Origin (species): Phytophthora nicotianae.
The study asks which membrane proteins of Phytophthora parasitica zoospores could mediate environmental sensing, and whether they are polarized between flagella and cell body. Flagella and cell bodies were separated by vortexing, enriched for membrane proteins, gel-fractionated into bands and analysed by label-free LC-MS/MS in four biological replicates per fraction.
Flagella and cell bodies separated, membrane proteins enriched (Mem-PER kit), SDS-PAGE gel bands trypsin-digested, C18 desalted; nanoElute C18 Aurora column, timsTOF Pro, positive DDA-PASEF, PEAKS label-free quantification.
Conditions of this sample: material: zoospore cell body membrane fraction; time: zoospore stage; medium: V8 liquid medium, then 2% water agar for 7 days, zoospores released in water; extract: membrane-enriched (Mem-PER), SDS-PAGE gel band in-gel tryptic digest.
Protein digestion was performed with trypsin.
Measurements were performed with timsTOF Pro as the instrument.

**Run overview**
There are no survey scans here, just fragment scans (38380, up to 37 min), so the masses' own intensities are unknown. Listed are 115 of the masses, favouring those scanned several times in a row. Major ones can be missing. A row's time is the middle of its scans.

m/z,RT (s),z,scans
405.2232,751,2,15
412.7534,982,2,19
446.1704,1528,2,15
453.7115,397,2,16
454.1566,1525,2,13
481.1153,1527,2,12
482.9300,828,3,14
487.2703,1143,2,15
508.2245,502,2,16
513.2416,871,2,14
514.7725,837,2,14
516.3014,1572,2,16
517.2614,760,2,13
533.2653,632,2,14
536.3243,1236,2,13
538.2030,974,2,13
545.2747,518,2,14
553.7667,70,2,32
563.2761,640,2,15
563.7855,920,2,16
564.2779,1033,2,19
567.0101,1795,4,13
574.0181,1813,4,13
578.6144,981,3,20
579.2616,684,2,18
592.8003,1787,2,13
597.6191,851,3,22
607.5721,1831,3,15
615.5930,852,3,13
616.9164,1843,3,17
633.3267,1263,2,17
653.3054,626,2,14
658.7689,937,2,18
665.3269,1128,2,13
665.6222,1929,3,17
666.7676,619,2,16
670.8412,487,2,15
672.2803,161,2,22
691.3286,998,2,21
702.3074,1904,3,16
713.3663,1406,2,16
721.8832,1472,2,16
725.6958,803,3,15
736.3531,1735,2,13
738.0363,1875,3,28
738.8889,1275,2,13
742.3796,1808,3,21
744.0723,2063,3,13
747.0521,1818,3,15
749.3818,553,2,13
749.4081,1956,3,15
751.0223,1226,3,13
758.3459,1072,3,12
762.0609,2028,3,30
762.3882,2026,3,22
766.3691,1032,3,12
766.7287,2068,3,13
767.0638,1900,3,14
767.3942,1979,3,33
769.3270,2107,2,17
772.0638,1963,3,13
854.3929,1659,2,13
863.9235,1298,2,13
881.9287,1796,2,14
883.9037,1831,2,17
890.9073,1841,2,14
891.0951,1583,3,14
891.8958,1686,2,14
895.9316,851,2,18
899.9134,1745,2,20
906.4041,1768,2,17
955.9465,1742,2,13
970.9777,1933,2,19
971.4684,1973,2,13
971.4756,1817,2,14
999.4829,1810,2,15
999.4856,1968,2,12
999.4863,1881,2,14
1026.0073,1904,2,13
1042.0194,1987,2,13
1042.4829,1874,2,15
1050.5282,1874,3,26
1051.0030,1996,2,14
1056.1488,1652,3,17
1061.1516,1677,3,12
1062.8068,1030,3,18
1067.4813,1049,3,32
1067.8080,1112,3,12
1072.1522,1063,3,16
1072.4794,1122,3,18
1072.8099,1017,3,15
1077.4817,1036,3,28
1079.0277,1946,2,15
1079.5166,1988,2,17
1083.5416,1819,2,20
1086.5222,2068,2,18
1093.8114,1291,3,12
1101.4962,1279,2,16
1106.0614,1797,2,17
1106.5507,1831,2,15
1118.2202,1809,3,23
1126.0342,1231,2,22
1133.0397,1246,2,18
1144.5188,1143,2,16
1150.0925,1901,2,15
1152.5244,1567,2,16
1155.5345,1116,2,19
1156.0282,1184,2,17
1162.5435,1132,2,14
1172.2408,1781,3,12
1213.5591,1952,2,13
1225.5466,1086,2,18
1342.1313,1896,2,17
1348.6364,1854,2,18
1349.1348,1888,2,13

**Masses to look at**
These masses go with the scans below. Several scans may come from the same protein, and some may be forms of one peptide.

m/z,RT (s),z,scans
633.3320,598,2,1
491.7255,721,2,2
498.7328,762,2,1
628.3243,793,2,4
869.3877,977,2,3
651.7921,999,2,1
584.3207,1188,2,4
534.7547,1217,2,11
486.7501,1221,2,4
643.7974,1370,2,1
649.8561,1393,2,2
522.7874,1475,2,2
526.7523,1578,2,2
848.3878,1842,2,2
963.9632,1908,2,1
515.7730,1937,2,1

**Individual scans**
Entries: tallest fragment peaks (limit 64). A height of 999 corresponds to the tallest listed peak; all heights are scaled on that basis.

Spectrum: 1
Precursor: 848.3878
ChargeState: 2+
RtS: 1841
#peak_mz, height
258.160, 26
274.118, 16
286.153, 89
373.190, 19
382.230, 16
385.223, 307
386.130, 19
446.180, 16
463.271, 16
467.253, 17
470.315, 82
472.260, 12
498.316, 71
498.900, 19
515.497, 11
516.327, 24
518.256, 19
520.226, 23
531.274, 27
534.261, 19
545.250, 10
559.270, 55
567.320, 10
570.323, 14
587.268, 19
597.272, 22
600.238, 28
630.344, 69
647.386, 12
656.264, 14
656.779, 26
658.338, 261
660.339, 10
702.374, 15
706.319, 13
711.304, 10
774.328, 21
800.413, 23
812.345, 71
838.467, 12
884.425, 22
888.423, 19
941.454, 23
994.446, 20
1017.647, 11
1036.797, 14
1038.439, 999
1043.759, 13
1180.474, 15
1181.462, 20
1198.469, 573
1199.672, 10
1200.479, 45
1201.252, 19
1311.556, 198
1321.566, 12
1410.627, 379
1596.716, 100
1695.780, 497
What each peak is:
m/z 711.30: y5
m/z 812.35: y6
m/z 1038.44: y8
m/z 1198.47: y9
m/z 1311.56: y10
m/z 1410.63: y11
m/z 1596.72: y12
m/z 286.15: b2
m/z 385.22: b3
m/z 498.32: b4
m/z 658.34: b5
m/z 884.43: b7
m/z 1180.47: y9-18
m/z 1181.46: y9-17
m/z 258.16: a2
m/z 470.32: a4
m/z 630.34: a5
m/z 1695.78: precursor
m/z 373.19: VLC[Carbamidomethyl] internal
m/z 559.27: WVLC[Carbamidomethyl] internal
Best hit: VWVLC[Carbamidomethyl]PETDEEYR (99%)
From: Cellulose synthase 2 (AM587_10014279, A0A0W8DD41)

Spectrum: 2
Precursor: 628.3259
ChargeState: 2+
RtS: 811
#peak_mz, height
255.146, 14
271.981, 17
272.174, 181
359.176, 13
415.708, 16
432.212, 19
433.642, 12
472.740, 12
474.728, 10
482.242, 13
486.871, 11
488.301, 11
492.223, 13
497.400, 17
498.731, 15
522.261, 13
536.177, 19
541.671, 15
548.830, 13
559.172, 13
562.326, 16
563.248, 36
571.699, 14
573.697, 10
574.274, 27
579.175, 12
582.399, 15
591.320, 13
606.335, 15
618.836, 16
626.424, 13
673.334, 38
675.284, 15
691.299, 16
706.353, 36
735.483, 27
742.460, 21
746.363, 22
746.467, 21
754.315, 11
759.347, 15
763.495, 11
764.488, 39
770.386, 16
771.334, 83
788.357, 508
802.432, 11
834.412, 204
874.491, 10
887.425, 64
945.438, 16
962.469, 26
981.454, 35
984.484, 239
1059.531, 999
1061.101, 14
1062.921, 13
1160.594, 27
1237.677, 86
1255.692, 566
What each peak is:
m/z 272.17: y2
m/z 706.35: y6
m/z 834.41: y7
m/z 962.47: y8
m/z 1059.53: y9
m/z 770.39: b7
m/z 984.48: b9
m/z 255.15: y2-17
m/z 945.44: y8-17
m/z 472.74: y8-18^2
m/z 673.33: PQQGYV internal
Best hit: PVPQQGYVDPR (99%)
From: Cellulose synthase 2 (AM587_10014279, A0A0W8DD41)

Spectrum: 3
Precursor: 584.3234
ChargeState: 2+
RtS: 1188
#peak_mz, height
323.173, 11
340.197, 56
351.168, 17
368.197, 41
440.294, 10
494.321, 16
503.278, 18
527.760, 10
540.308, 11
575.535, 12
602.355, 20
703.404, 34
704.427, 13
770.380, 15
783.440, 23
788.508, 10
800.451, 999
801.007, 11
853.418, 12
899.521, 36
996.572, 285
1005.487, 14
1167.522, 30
What each peak is:
m/z 503.28: y4
m/z 602.36: y5
m/z 703.40: y6
m/z 800.45: y7
m/z 899.52: y8
m/z 996.57: y9
m/z 368.20: b4
m/z 783.44: y7-17
m/z 351.17: b4-17
m/z 340.20: a4
Best hit: GNPVPTVELNK (99%)
From: Cellulose synthase 2 (AM587_10014279, A0A0W8DD41)

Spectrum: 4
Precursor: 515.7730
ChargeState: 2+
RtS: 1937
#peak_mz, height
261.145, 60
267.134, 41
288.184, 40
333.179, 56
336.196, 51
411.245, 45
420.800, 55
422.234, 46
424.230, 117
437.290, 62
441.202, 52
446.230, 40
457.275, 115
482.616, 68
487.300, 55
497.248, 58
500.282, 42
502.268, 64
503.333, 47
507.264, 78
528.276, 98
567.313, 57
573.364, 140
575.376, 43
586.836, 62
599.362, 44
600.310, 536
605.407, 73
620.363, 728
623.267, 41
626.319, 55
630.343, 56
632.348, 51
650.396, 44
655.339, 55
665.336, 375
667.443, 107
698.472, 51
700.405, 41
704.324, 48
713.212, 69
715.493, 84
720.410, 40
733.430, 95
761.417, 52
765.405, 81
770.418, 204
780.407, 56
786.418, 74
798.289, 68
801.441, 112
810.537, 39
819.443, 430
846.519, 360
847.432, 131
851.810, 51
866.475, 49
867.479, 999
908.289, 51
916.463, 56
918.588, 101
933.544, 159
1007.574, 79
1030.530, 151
What each peak is:
m/z 267.13: y2
m/z 600.31: y5
m/z 770.42: y7
m/z 867.48: y8
m/z 528.28: b5
m/z 665.34: b6
m/z 333.18: b6^2
m/z 847.43: b8-18
m/z 424.23: b8-18^2
m/z 500.28: a5
m/z 507.26: precursor-17^2
m/z 1030.53: precursor
Best hit: YPGLPHVTF (98%)
From: Cellulose synthase 2 (AM587_10014279, A0A0W8DD41)

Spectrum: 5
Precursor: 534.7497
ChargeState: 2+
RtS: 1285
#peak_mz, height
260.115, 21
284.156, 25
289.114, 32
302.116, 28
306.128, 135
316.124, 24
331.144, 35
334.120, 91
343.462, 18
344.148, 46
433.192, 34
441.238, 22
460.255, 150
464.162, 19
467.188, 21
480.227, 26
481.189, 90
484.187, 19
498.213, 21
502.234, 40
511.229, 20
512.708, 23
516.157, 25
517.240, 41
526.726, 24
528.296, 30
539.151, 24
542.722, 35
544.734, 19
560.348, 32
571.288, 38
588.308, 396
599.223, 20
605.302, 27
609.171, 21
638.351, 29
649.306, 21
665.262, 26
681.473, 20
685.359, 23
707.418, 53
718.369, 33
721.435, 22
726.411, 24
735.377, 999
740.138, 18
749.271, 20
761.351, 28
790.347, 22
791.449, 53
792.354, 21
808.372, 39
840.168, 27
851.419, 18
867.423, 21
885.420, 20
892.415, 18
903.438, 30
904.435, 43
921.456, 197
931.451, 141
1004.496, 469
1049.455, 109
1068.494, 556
What each peak is:
m/z 460.26: y4
m/z 588.31: y5
m/z 735.38: y6
m/z 921.46: y7
m/z 334.12: b2
m/z 481.19: b3
m/z 571.29: y5-17
m/z 903.44: y7-18
m/z 904.44: y7-17
m/z 306.13: a2
m/z 1068.49: precursor
Best hit: M[Oxidation]WFQGVER (95%)
From: Cellulose synthase 2 (AM587_10014279, A0A0W8DD41)

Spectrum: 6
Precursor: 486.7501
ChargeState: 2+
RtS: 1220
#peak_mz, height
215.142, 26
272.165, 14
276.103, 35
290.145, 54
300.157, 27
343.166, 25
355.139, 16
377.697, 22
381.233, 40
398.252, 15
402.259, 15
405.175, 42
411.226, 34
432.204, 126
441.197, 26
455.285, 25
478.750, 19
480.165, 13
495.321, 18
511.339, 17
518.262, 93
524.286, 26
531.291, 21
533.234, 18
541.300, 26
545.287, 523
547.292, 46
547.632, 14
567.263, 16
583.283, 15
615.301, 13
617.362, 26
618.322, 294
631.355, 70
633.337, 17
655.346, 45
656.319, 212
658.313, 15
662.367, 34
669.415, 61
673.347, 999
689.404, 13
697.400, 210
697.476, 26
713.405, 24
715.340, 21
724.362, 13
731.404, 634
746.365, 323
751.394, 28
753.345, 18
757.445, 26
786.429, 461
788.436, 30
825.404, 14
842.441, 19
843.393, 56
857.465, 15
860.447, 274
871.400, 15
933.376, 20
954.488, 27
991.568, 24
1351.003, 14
What each peak is:
m/z 276.10: y2
m/z 432.20: y3
m/z 545.29: y4
m/z 673.35: y5
m/z 786.43: y6
m/z 857.47: y7
m/z 300.16: b3
m/z 541.30: b5
m/z 697.40: b6
m/z 656.32: y5-17
m/z 272.17: a3
m/z 398.25: QLR internal
m/z 511.34: LQLR internal
Best hit: DALQLRPC[Carbamidomethyl] (99%)
From: Cellulose synthase 2 (AM587_10014279, A0A0W8DD41)

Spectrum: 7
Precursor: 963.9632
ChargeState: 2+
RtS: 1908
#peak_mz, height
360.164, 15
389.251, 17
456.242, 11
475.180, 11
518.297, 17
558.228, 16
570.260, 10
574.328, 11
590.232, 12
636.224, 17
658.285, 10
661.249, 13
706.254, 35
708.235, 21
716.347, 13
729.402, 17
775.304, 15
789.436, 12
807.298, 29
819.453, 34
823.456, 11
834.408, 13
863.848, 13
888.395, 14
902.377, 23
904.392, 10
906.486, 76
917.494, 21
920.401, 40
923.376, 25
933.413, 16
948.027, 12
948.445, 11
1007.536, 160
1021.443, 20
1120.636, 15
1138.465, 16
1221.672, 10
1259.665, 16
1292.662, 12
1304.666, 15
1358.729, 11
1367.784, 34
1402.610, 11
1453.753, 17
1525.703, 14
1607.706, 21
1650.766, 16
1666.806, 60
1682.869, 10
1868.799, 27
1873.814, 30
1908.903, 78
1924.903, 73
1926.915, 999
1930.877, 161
What each peak is:
m/z 389.25: y3
m/z 518.30: y4
m/z 819.45: y7
m/z 906.49: y8
m/z 1007.54: y9
m/z 1120.64: y10
m/z 1221.67: y11
m/z 1666.81: y15
m/z 360.16: b3
m/z 475.18: b4
m/z 706.25: b6
m/z 807.30: b7
m/z 920.40: b8
m/z 1021.44: b9
m/z 902.38: b8-18
m/z 1926.92: precursor
Best hit: MEVDC[Carbamidomethyl]ATITSTSLETLR (99%)
From: Cellulose synthase 2 (AM587_10014279, A0A0W8DD41)

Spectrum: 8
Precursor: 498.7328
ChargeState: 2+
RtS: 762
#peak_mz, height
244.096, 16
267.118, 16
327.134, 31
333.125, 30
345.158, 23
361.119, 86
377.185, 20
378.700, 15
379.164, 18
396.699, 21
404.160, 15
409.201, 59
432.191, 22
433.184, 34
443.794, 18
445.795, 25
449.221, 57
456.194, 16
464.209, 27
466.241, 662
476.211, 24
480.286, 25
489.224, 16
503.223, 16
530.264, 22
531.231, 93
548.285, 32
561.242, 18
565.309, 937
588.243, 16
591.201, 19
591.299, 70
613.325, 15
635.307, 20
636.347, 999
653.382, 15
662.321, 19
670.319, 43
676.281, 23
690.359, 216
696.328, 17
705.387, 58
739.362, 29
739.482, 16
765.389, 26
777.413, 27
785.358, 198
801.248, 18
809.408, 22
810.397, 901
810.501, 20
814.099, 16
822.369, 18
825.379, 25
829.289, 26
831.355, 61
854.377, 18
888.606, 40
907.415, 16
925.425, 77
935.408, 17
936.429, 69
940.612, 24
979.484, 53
What each peak is:
m/z 466.24: y4
m/z 565.31: y5
m/z 636.35: y6
m/z 810.40: y7
m/z 925.43: y8
m/z 361.12: b3
m/z 531.23: b5
m/z 588.24: b6
m/z 449.22: y4-17
m/z 548.29: y5-17
m/z 396.70: y7-18^2
m/z 907.42: y8-18
m/z 333.13: a3
m/z 345.16: C[Propionamide]AV internal
Best hit: ADC[Propionamide]AVGSFR (75%)
From: Cellulose synthase 2 (AM587_10014279, A0A0W8DD41), if the peptide is right

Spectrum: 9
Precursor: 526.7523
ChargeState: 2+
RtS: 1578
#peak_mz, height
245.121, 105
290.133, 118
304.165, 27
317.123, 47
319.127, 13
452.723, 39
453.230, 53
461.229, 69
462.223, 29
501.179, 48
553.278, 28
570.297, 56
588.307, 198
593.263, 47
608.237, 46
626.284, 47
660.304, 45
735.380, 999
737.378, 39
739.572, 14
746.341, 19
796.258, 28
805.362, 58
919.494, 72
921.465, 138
Against scan 5, the neutral mass is about 15.99 Da lighter. The peaks in common include scan 5's y5, y6 and y7.
What each peak is:
m/z 304.17: y2
m/z 588.31: y5
m/z 735.38: y6
m/z 921.47: y7
m/z 461.23: y7^2
m/z 593.26: b4
m/z 570.30: y5-18
m/z 452.72: y7-17^2
m/z 290.13: a2
Best hit: MWFQGVER (99%)
From: Cellulose synthase 2 (AM587_10014279, A0A0W8DD41)

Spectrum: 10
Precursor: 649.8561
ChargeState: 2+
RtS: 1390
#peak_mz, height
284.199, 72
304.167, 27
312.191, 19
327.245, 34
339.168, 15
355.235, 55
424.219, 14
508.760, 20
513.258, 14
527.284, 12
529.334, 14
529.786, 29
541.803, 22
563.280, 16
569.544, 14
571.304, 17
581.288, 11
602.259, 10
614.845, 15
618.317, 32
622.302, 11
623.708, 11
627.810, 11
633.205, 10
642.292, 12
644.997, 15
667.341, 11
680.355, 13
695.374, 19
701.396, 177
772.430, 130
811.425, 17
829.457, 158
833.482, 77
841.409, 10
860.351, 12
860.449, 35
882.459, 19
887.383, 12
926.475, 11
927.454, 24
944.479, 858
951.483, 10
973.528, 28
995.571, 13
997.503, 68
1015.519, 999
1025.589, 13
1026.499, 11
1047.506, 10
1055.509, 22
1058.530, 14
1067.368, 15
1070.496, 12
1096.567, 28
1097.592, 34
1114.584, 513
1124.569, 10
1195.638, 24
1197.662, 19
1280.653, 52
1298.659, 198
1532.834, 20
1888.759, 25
What each peak is:
m/z 304.17: y2
m/z 701.40: y6
m/z 772.43: y7
m/z 829.46: y8
m/z 944.48: y9
m/z 1015.52: y10
m/z 1114.58: y11
m/z 284.20: b3
m/z 355.24: b4
m/z 527.28: b6
m/z 882.46: b10
m/z 995.57: b11
m/z 926.48: y9-18
m/z 927.45: y9-17
m/z 997.50: y10-18
m/z 1096.57: y11-18
m/z 581.29: b7-17
Best hit: AIVAN[Deamidated]GAGNIIER (99%)
From: Cellulose synthase 2 (AM587_10014279, A0A0W8DD41)

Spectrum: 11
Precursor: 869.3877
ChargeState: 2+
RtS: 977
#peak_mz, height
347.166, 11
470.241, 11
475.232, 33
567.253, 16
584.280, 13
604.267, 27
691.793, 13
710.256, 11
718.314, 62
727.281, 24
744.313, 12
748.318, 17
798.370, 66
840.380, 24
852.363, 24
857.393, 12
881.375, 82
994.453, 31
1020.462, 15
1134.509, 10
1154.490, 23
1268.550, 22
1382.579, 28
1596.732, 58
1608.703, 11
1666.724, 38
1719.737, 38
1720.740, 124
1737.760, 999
What each peak is:
m/z 347.17: y3
m/z 475.23: y5
m/z 604.27: y6
m/z 718.31: y7
m/z 881.38: y8
m/z 994.45: y9
m/z 1154.49: y10
m/z 1268.55: y11
m/z 1382.58: y12
m/z 691.79: y12^2
m/z 1666.72: y15
m/z 470.24: b5
m/z 584.28: b6
m/z 744.31: b7
m/z 857.39: b8
m/z 1020.46: b9
m/z 1134.51: b10
m/z 567.25: b6-17
m/z 727.28: b7-17
m/z 840.38: b8-17
m/z 1737.76: precursor
Best hit: AGNINNC[Carbamidomethyl]LYNEGAN[Deamidated]GR (95%)
From: Cellulose synthase 2 (AM587_10014279, A0A0W8DD41)

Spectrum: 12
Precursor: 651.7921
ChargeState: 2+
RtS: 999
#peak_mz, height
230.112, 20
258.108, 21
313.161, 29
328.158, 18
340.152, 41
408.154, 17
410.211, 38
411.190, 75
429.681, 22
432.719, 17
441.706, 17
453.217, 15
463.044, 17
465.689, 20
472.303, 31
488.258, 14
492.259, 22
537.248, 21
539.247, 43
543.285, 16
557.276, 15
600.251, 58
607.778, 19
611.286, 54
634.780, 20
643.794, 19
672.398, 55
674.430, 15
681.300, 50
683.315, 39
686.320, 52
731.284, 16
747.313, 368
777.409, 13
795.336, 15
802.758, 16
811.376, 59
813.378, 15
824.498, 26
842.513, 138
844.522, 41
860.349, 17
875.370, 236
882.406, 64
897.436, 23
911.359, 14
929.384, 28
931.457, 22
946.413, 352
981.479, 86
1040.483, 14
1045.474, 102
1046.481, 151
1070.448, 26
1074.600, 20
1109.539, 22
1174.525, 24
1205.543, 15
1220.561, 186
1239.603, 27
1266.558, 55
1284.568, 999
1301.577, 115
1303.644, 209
What each peak is:
m/z 453.22: y3
m/z 600.25: y4
m/z 747.31: y5
m/z 875.37: y6
m/z 946.41: y7
m/z 1045.47: y8
m/z 1174.53: y9
m/z 258.11: b2
m/z 683.32: y5-64
m/z 811.38: y6-64
m/z 429.68: y6-17^2
m/z 929.38: y7-17
m/z 981.48: y8-64
m/z 340.15: b3-17
m/z 410.21: b4-18
m/z 411.19: b4-17
m/z 539.25: b5-17
m/z 686.32: b6-17
m/z 230.11: a2
Best hit: QEVAQFM[Oxidation]YDR (99%)
From: Cellulose synthase 2 (AM587_10014279, A0A0W8DD41)

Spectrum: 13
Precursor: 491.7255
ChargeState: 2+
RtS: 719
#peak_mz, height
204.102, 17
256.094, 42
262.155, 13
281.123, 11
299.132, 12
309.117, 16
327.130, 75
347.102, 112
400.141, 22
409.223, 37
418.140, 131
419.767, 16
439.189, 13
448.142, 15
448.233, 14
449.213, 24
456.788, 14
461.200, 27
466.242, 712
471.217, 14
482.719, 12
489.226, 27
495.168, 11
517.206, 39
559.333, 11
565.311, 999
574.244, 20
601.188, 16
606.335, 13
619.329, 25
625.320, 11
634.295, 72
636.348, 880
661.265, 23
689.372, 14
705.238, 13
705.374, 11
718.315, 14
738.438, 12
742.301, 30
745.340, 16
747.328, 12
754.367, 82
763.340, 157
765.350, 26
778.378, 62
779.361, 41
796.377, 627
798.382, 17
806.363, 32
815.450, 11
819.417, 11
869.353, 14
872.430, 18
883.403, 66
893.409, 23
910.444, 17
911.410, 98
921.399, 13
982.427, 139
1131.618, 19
What each peak is:
m/z 409.22: y3
m/z 466.24: y4
m/z 565.31: y5
m/z 636.35: y6
m/z 796.38: y7
m/z 911.41: y8
m/z 347.10: b3
m/z 418.14: b4
m/z 517.21: b5
m/z 661.27: b7
m/z 448.23: y4-18
m/z 449.21: y4-17
m/z 619.33: y6-17
m/z 778.38: y7-18
m/z 779.36: y7-17
m/z 893.41: y8-18
m/z 482.72: precursor-18^2
Best hit: ADC[Carbamidomethyl]AVGSFR (99%)
From: Cellulose synthase 2 (AM587_10014279, A0A0W8DD41)

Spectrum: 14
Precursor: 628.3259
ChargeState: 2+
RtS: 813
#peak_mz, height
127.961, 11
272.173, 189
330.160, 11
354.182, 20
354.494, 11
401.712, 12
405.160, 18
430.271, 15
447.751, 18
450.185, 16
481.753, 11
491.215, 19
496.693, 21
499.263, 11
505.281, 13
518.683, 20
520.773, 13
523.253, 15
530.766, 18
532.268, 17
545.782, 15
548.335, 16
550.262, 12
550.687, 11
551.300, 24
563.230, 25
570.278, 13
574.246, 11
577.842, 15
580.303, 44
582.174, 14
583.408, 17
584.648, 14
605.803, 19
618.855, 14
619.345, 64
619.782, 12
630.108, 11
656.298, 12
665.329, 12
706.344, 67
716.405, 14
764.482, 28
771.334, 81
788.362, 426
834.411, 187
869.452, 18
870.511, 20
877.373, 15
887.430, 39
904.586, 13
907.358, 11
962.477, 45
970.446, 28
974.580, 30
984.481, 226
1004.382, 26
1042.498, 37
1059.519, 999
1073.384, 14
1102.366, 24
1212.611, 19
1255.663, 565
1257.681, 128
The same precursor as scan 2 and at about the same time. Shared peaks include scan 2's b9, y2, y6, y7, y8 and y9.
What each peak is:
m/z 272.17: y2
m/z 706.34: y6
m/z 834.41: y7
m/z 962.48: y8
m/z 1059.52: y9
m/z 869.45: b8
m/z 984.48: b9
m/z 1042.50: y9-17
Best hit: PVPQQGYVDPR (99%)
From: Cellulose synthase 2 (AM587_10014279, A0A0W8DD41)

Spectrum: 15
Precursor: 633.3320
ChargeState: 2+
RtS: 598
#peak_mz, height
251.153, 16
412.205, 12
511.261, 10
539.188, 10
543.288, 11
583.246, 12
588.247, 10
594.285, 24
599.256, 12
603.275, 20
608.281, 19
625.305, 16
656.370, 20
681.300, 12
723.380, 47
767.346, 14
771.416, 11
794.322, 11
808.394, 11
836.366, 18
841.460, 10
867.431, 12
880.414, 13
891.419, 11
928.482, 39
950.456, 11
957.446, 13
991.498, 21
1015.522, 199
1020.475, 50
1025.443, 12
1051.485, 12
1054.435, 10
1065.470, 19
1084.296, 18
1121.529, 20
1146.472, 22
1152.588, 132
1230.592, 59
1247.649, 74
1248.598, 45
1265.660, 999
What each peak is:
m/z 543.29: y5
m/z 656.37: y6
m/z 841.46: y8
m/z 928.48: y9
m/z 1015.52: y10
m/z 1152.59: y11
m/z 251.15: b2
m/z 723.38: b7
m/z 1265.66: precursor
Best hit: LHSSANLPSPSR (90%)
From: Cellulose synthase 2 (AM587_10014279, A0A0W8DD41)

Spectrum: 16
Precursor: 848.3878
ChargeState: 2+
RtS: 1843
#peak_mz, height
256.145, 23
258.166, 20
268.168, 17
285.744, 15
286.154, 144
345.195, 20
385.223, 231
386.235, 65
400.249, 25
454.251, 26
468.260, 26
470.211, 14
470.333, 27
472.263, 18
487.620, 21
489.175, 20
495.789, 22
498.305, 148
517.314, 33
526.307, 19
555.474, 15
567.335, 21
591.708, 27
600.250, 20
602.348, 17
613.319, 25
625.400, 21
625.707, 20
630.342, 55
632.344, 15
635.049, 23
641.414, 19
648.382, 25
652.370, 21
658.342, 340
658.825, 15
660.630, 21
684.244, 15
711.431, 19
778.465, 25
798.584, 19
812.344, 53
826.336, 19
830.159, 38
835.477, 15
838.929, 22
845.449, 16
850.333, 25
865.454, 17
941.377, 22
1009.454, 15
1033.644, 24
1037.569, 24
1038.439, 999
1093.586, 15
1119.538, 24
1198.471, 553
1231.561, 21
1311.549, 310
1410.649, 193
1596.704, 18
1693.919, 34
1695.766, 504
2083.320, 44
The same precursor as scan 1 and at about the same time. The peaks in common include that scan's b3, b4, b5, y6, y8, y9, y10 and y12.
What each peak is:
m/z 812.34: y6
m/z 941.38: y7
m/z 1038.44: y8
m/z 1198.47: y9
m/z 1311.55: y10
m/z 1596.70: y12
m/z 286.15: b2
m/z 385.22: b3
m/z 498.31: b4
m/z 658.34: b5
m/z 630.34: a5
m/z 1695.77: precursor
Best hit: VWVLC[Carbamidomethyl]PETDEEYR (99%)
From: Cellulose synthase 2 (AM587_10014279, A0A0W8DD41)

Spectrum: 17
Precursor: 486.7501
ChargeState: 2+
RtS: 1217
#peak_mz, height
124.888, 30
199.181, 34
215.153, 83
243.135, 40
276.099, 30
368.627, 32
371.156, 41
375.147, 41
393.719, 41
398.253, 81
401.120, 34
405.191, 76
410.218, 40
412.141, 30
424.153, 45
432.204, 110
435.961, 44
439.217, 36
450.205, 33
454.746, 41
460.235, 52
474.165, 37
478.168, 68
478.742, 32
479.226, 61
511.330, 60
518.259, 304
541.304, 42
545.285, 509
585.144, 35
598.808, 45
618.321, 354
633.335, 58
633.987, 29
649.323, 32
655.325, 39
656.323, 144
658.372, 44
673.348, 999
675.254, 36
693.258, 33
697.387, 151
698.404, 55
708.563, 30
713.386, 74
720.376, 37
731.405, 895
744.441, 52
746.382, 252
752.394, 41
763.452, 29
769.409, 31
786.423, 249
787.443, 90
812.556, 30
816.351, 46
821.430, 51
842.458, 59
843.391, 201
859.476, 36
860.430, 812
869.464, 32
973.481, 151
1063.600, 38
Same precursor as scan 6 and at about the same time. The peaks in common include that scan's b5, b6, y2, y3, y4, y5 and y6.
What each peak is:
m/z 276.10: y2
m/z 432.20: y3
m/z 545.29: y4
m/z 673.35: y5
m/z 786.42: y6
m/z 393.72: y6^2
m/z 541.30: b5
m/z 697.39: b6
m/z 656.32: y5-17
m/z 769.41: y6-17
m/z 398.25: QLR internal
Best hit: DALQLRPC[Carbamidomethyl] (98%)
From: Cellulose synthase 2 (AM587_10014279, A0A0W8DD41)

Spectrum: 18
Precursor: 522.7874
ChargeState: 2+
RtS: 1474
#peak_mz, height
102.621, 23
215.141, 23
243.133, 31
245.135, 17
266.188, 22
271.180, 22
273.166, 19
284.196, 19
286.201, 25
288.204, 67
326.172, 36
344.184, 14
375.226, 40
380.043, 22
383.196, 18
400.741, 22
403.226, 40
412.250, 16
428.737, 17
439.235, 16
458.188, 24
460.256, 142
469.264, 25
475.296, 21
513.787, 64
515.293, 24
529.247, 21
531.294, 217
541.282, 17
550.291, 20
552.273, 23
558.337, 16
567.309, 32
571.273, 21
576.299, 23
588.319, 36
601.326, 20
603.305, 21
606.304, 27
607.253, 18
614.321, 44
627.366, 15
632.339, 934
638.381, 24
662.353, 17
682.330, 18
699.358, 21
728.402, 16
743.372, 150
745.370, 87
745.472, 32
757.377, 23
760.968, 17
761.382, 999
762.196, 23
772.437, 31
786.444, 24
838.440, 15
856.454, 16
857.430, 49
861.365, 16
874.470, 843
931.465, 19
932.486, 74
What each peak is:
m/z 288.20: y2
m/z 403.23: y3
m/z 460.26: y4
m/z 531.29: y5
m/z 632.34: y6
m/z 761.38: y7
m/z 874.47: y8
m/z 284.20: b3
m/z 757.38: b8
m/z 271.18: y2-17
m/z 614.32: y6-18
m/z 743.37: y7-18
m/z 856.45: y8-18
m/z 857.43: y8-17
m/z 428.74: y8-18^2
m/z 266.19: b3-18
m/z 567.31: b6-18
m/z 513.79: precursor-18^2
m/z 215.14: LE-28 internal
m/z 243.13: LE internal
m/z 326.17: LET-18 internal
m/z 344.18: LET internal
Best hit: GILETAGDLR (99%)
From: Cellulose synthase 2 (AM587_10014279, A0A0W8DD41)

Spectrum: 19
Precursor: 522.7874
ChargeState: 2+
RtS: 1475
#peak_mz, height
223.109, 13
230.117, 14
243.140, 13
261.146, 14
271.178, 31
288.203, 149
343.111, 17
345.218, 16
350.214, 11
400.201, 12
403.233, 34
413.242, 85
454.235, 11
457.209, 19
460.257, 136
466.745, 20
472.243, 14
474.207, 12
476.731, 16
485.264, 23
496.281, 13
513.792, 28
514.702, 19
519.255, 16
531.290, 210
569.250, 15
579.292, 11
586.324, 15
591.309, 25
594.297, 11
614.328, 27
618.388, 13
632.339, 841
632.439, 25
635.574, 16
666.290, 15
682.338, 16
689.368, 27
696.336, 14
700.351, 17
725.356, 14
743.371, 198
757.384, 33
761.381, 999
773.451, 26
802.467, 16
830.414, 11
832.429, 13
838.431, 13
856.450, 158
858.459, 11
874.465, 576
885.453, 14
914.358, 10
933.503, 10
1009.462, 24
Same precursor as scan 18 and at about the same time. The peaks in common include scan 18's b8, y2, y3, y4, y5, y6, y7 and y8.
What each peak is:
m/z 288.20: y2
m/z 403.23: y3
m/z 460.26: y4
m/z 531.29: y5
m/z 632.34: y6
m/z 761.38: y7
m/z 874.47: y8
m/z 413.24: b4
m/z 757.38: b8
m/z 271.18: y2-17
m/z 614.33: y6-18
m/z 743.37: y7-18
m/z 856.45: y8-18
m/z 496.28: b5-18
m/z 513.79: precursor-18^2
Best hit: GILETAGDLR (99%)
From: Cellulose synthase 2 (AM587_10014279, A0A0W8DD41)

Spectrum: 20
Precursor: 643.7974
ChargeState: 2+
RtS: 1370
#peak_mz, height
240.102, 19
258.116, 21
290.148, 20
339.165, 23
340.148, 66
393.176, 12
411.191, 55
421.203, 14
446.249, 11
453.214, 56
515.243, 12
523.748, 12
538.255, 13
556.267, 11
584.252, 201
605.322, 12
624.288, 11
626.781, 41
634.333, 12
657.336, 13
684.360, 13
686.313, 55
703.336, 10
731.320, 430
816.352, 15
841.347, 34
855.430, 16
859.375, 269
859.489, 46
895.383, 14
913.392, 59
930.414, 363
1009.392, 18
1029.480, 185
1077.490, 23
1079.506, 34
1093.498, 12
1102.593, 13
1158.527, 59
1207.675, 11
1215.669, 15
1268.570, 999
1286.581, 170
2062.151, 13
Relative to scan 12, the neutral mass is about 15.99 Da lighter. Recurring here: that scan's y3. Moved by the same mass: that scan's y4 to 584.25, y5 to 731.32, y6 to 859.38, y7 to 930.41, y8 to 1029.48.
What each peak is:
m/z 290.15: y2
m/z 453.21: y3
m/z 584.25: y4
m/z 731.32: y5
m/z 859.38: y6
m/z 930.41: y7
m/z 1029.48: y8
m/z 515.24: y8^2
m/z 1158.53: y9
m/z 556.27: b5
m/z 703.34: b6
m/z 913.39: y7-17
m/z 240.10: b2-18
m/z 339.17: b3-18
m/z 340.15: b3-17
m/z 411.19: b4-17
m/z 538.26: b5-18
m/z 686.31: b6-17
m/z 1286.58: precursor
Best hit: QEVAQFMYDR (99%)
From: Cellulose synthase 2 (AM587_10014279, A0A0W8DD41)

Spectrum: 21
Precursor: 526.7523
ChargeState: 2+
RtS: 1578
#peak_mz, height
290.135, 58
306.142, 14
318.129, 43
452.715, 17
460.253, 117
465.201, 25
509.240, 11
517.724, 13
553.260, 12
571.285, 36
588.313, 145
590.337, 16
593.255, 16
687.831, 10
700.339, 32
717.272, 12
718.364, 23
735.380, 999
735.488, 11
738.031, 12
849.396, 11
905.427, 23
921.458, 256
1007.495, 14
The same precursor as scan 9 and at about the same time. Recurring here: scan 9's b4, y5, y6 and y7.
What each peak is:
m/z 460.25: y4
m/z 588.31: y5
m/z 735.38: y6
m/z 921.46: y7
m/z 318.13: b2
m/z 465.20: b3
m/z 593.26: b4
m/z 571.29: y5-17
m/z 452.72: y7-17^2
m/z 290.14: a2
Best hit: MWFQGVER (99%)
From: Cellulose synthase 2 (AM587_10014279, A0A0W8DD41)

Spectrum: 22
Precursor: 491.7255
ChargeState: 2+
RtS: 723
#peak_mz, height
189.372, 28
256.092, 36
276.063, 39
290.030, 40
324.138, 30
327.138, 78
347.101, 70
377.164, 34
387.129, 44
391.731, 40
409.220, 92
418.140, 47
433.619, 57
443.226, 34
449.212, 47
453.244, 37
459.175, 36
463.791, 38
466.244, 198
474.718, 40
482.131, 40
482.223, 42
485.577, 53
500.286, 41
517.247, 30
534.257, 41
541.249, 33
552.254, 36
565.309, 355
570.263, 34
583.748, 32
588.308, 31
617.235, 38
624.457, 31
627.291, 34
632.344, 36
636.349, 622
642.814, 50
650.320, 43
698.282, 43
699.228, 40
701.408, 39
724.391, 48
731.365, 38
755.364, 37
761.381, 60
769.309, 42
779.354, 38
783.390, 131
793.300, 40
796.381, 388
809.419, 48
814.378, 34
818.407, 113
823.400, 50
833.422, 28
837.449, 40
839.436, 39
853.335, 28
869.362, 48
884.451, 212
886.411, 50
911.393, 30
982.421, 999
Same precursor as scan 13 and at about the same time. The peaks in common include scan 13's b3, b4, y3, y4, y5, y6, y7 and y8.
What each peak is:
m/z 409.22: y3
m/z 466.24: y4
m/z 565.31: y5
m/z 636.35: y6
m/z 796.38: y7
m/z 911.39: y8
m/z 347.10: b3
m/z 418.14: b4
m/z 449.21: y4-17
m/z 779.35: y7-17
Best hit: ADC[Carbamidomethyl]AVGSFR (99%)
From: Cellulose synthase 2 (AM587_10014279, A0A0W8DD41)

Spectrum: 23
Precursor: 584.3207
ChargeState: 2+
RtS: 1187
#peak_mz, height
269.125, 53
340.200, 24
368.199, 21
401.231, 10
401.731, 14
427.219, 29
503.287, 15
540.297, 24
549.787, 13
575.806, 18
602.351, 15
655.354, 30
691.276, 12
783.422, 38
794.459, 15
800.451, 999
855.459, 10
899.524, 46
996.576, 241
The same precursor as scan 3 and at about the same time. Shared peaks include that scan's b4, y4, y5, y7, y8 and y9.
What each peak is:
m/z 503.29: y4
m/z 602.35: y5
m/z 800.45: y7
m/z 899.52: y8
m/z 996.58: y9
m/z 269.13: b3
m/z 368.20: b4
m/z 783.42: y7-17
m/z 340.20: a4
m/z 575.81: precursor-17^2
m/z 427.22: PTVE internal
Best hit: GNPVPTVELNK (99%)
From: Cellulose synthase 2 (AM587_10014279, A0A0W8DD41)

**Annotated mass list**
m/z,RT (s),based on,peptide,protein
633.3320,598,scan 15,LHSSANLPSPSR,Cellulose synthase 2 (A0A0W8DD41)
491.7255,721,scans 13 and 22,ADC[Carbamidomethyl]AVGSFR,Cellulose synthase 2 (A0A0W8DD41)
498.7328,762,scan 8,ADC[Propionamide]AVGSFR (uncertain),"Cellulose synthase 2 (A0A0W8DD41), if the peptide is right"
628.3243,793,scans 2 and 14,PVPQQGYVDPR,Cellulose synthase 2 (A0A0W8DD41)
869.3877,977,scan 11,AGNINNC[Carbamidomethyl]LYNEGAN[Deamidated]GR,Cellulose synthase 2 (A0A0W8DD41)
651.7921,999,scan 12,QEVAQFM[Oxidation]YDR,Cellulose synthase 2 (A0A0W8DD41)
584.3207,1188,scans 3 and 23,GNPVPTVELNK,Cellulose synthase 2 (A0A0W8DD41)
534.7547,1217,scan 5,M[Oxidation]WFQGVER,Cellulose synthase 2 (A0A0W8DD41)
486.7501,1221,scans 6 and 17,DALQLRPC[Carbamidomethyl],Cellulose synthase 2 (A0A0W8DD41)
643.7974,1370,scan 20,QEVAQFMYDR,Cellulose synthase 2 (A0A0W8DD41)
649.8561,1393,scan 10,AIVAN[Deamidated]GAGNIIER,Cellulose synthase 2 (A0A0W8DD41)
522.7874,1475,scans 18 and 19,GILETAGDLR,Cellulose synthase 2 (A0A0W8DD41)
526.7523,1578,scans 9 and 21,MWFQGVER,Cellulose synthase 2 (A0A0W8DD41)
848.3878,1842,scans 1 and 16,VWVLC[Carbamidomethyl]PETDEEYR,Cellulose synthase 2 (A0A0W8DD41)
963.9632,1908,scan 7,MEVDC[Carbamidomethyl]ATITSTSLETLR,Cellulose synthase 2 (A0A0W8DD41)
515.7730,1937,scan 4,YPGLPHVTF,Cellulose synthase 2 (A0A0W8DD41)

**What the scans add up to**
- Scans 1, 2, 3, 4, 5, 6, 7, 9, 10, 11, 12, 13, 14, 15, 16, 17, 18, 19, 20, 21, 22 and 23: 13 peptides of Cellulose synthase 2 (AM587_10014279, A0A0W8DD41). These scans cover residues 39-49, 135-142, 160-193, 243-259, 393-423, 439-450, 457-465, 470-478 and 491-506 of its 1026 residues. Scan 8 may belong here too.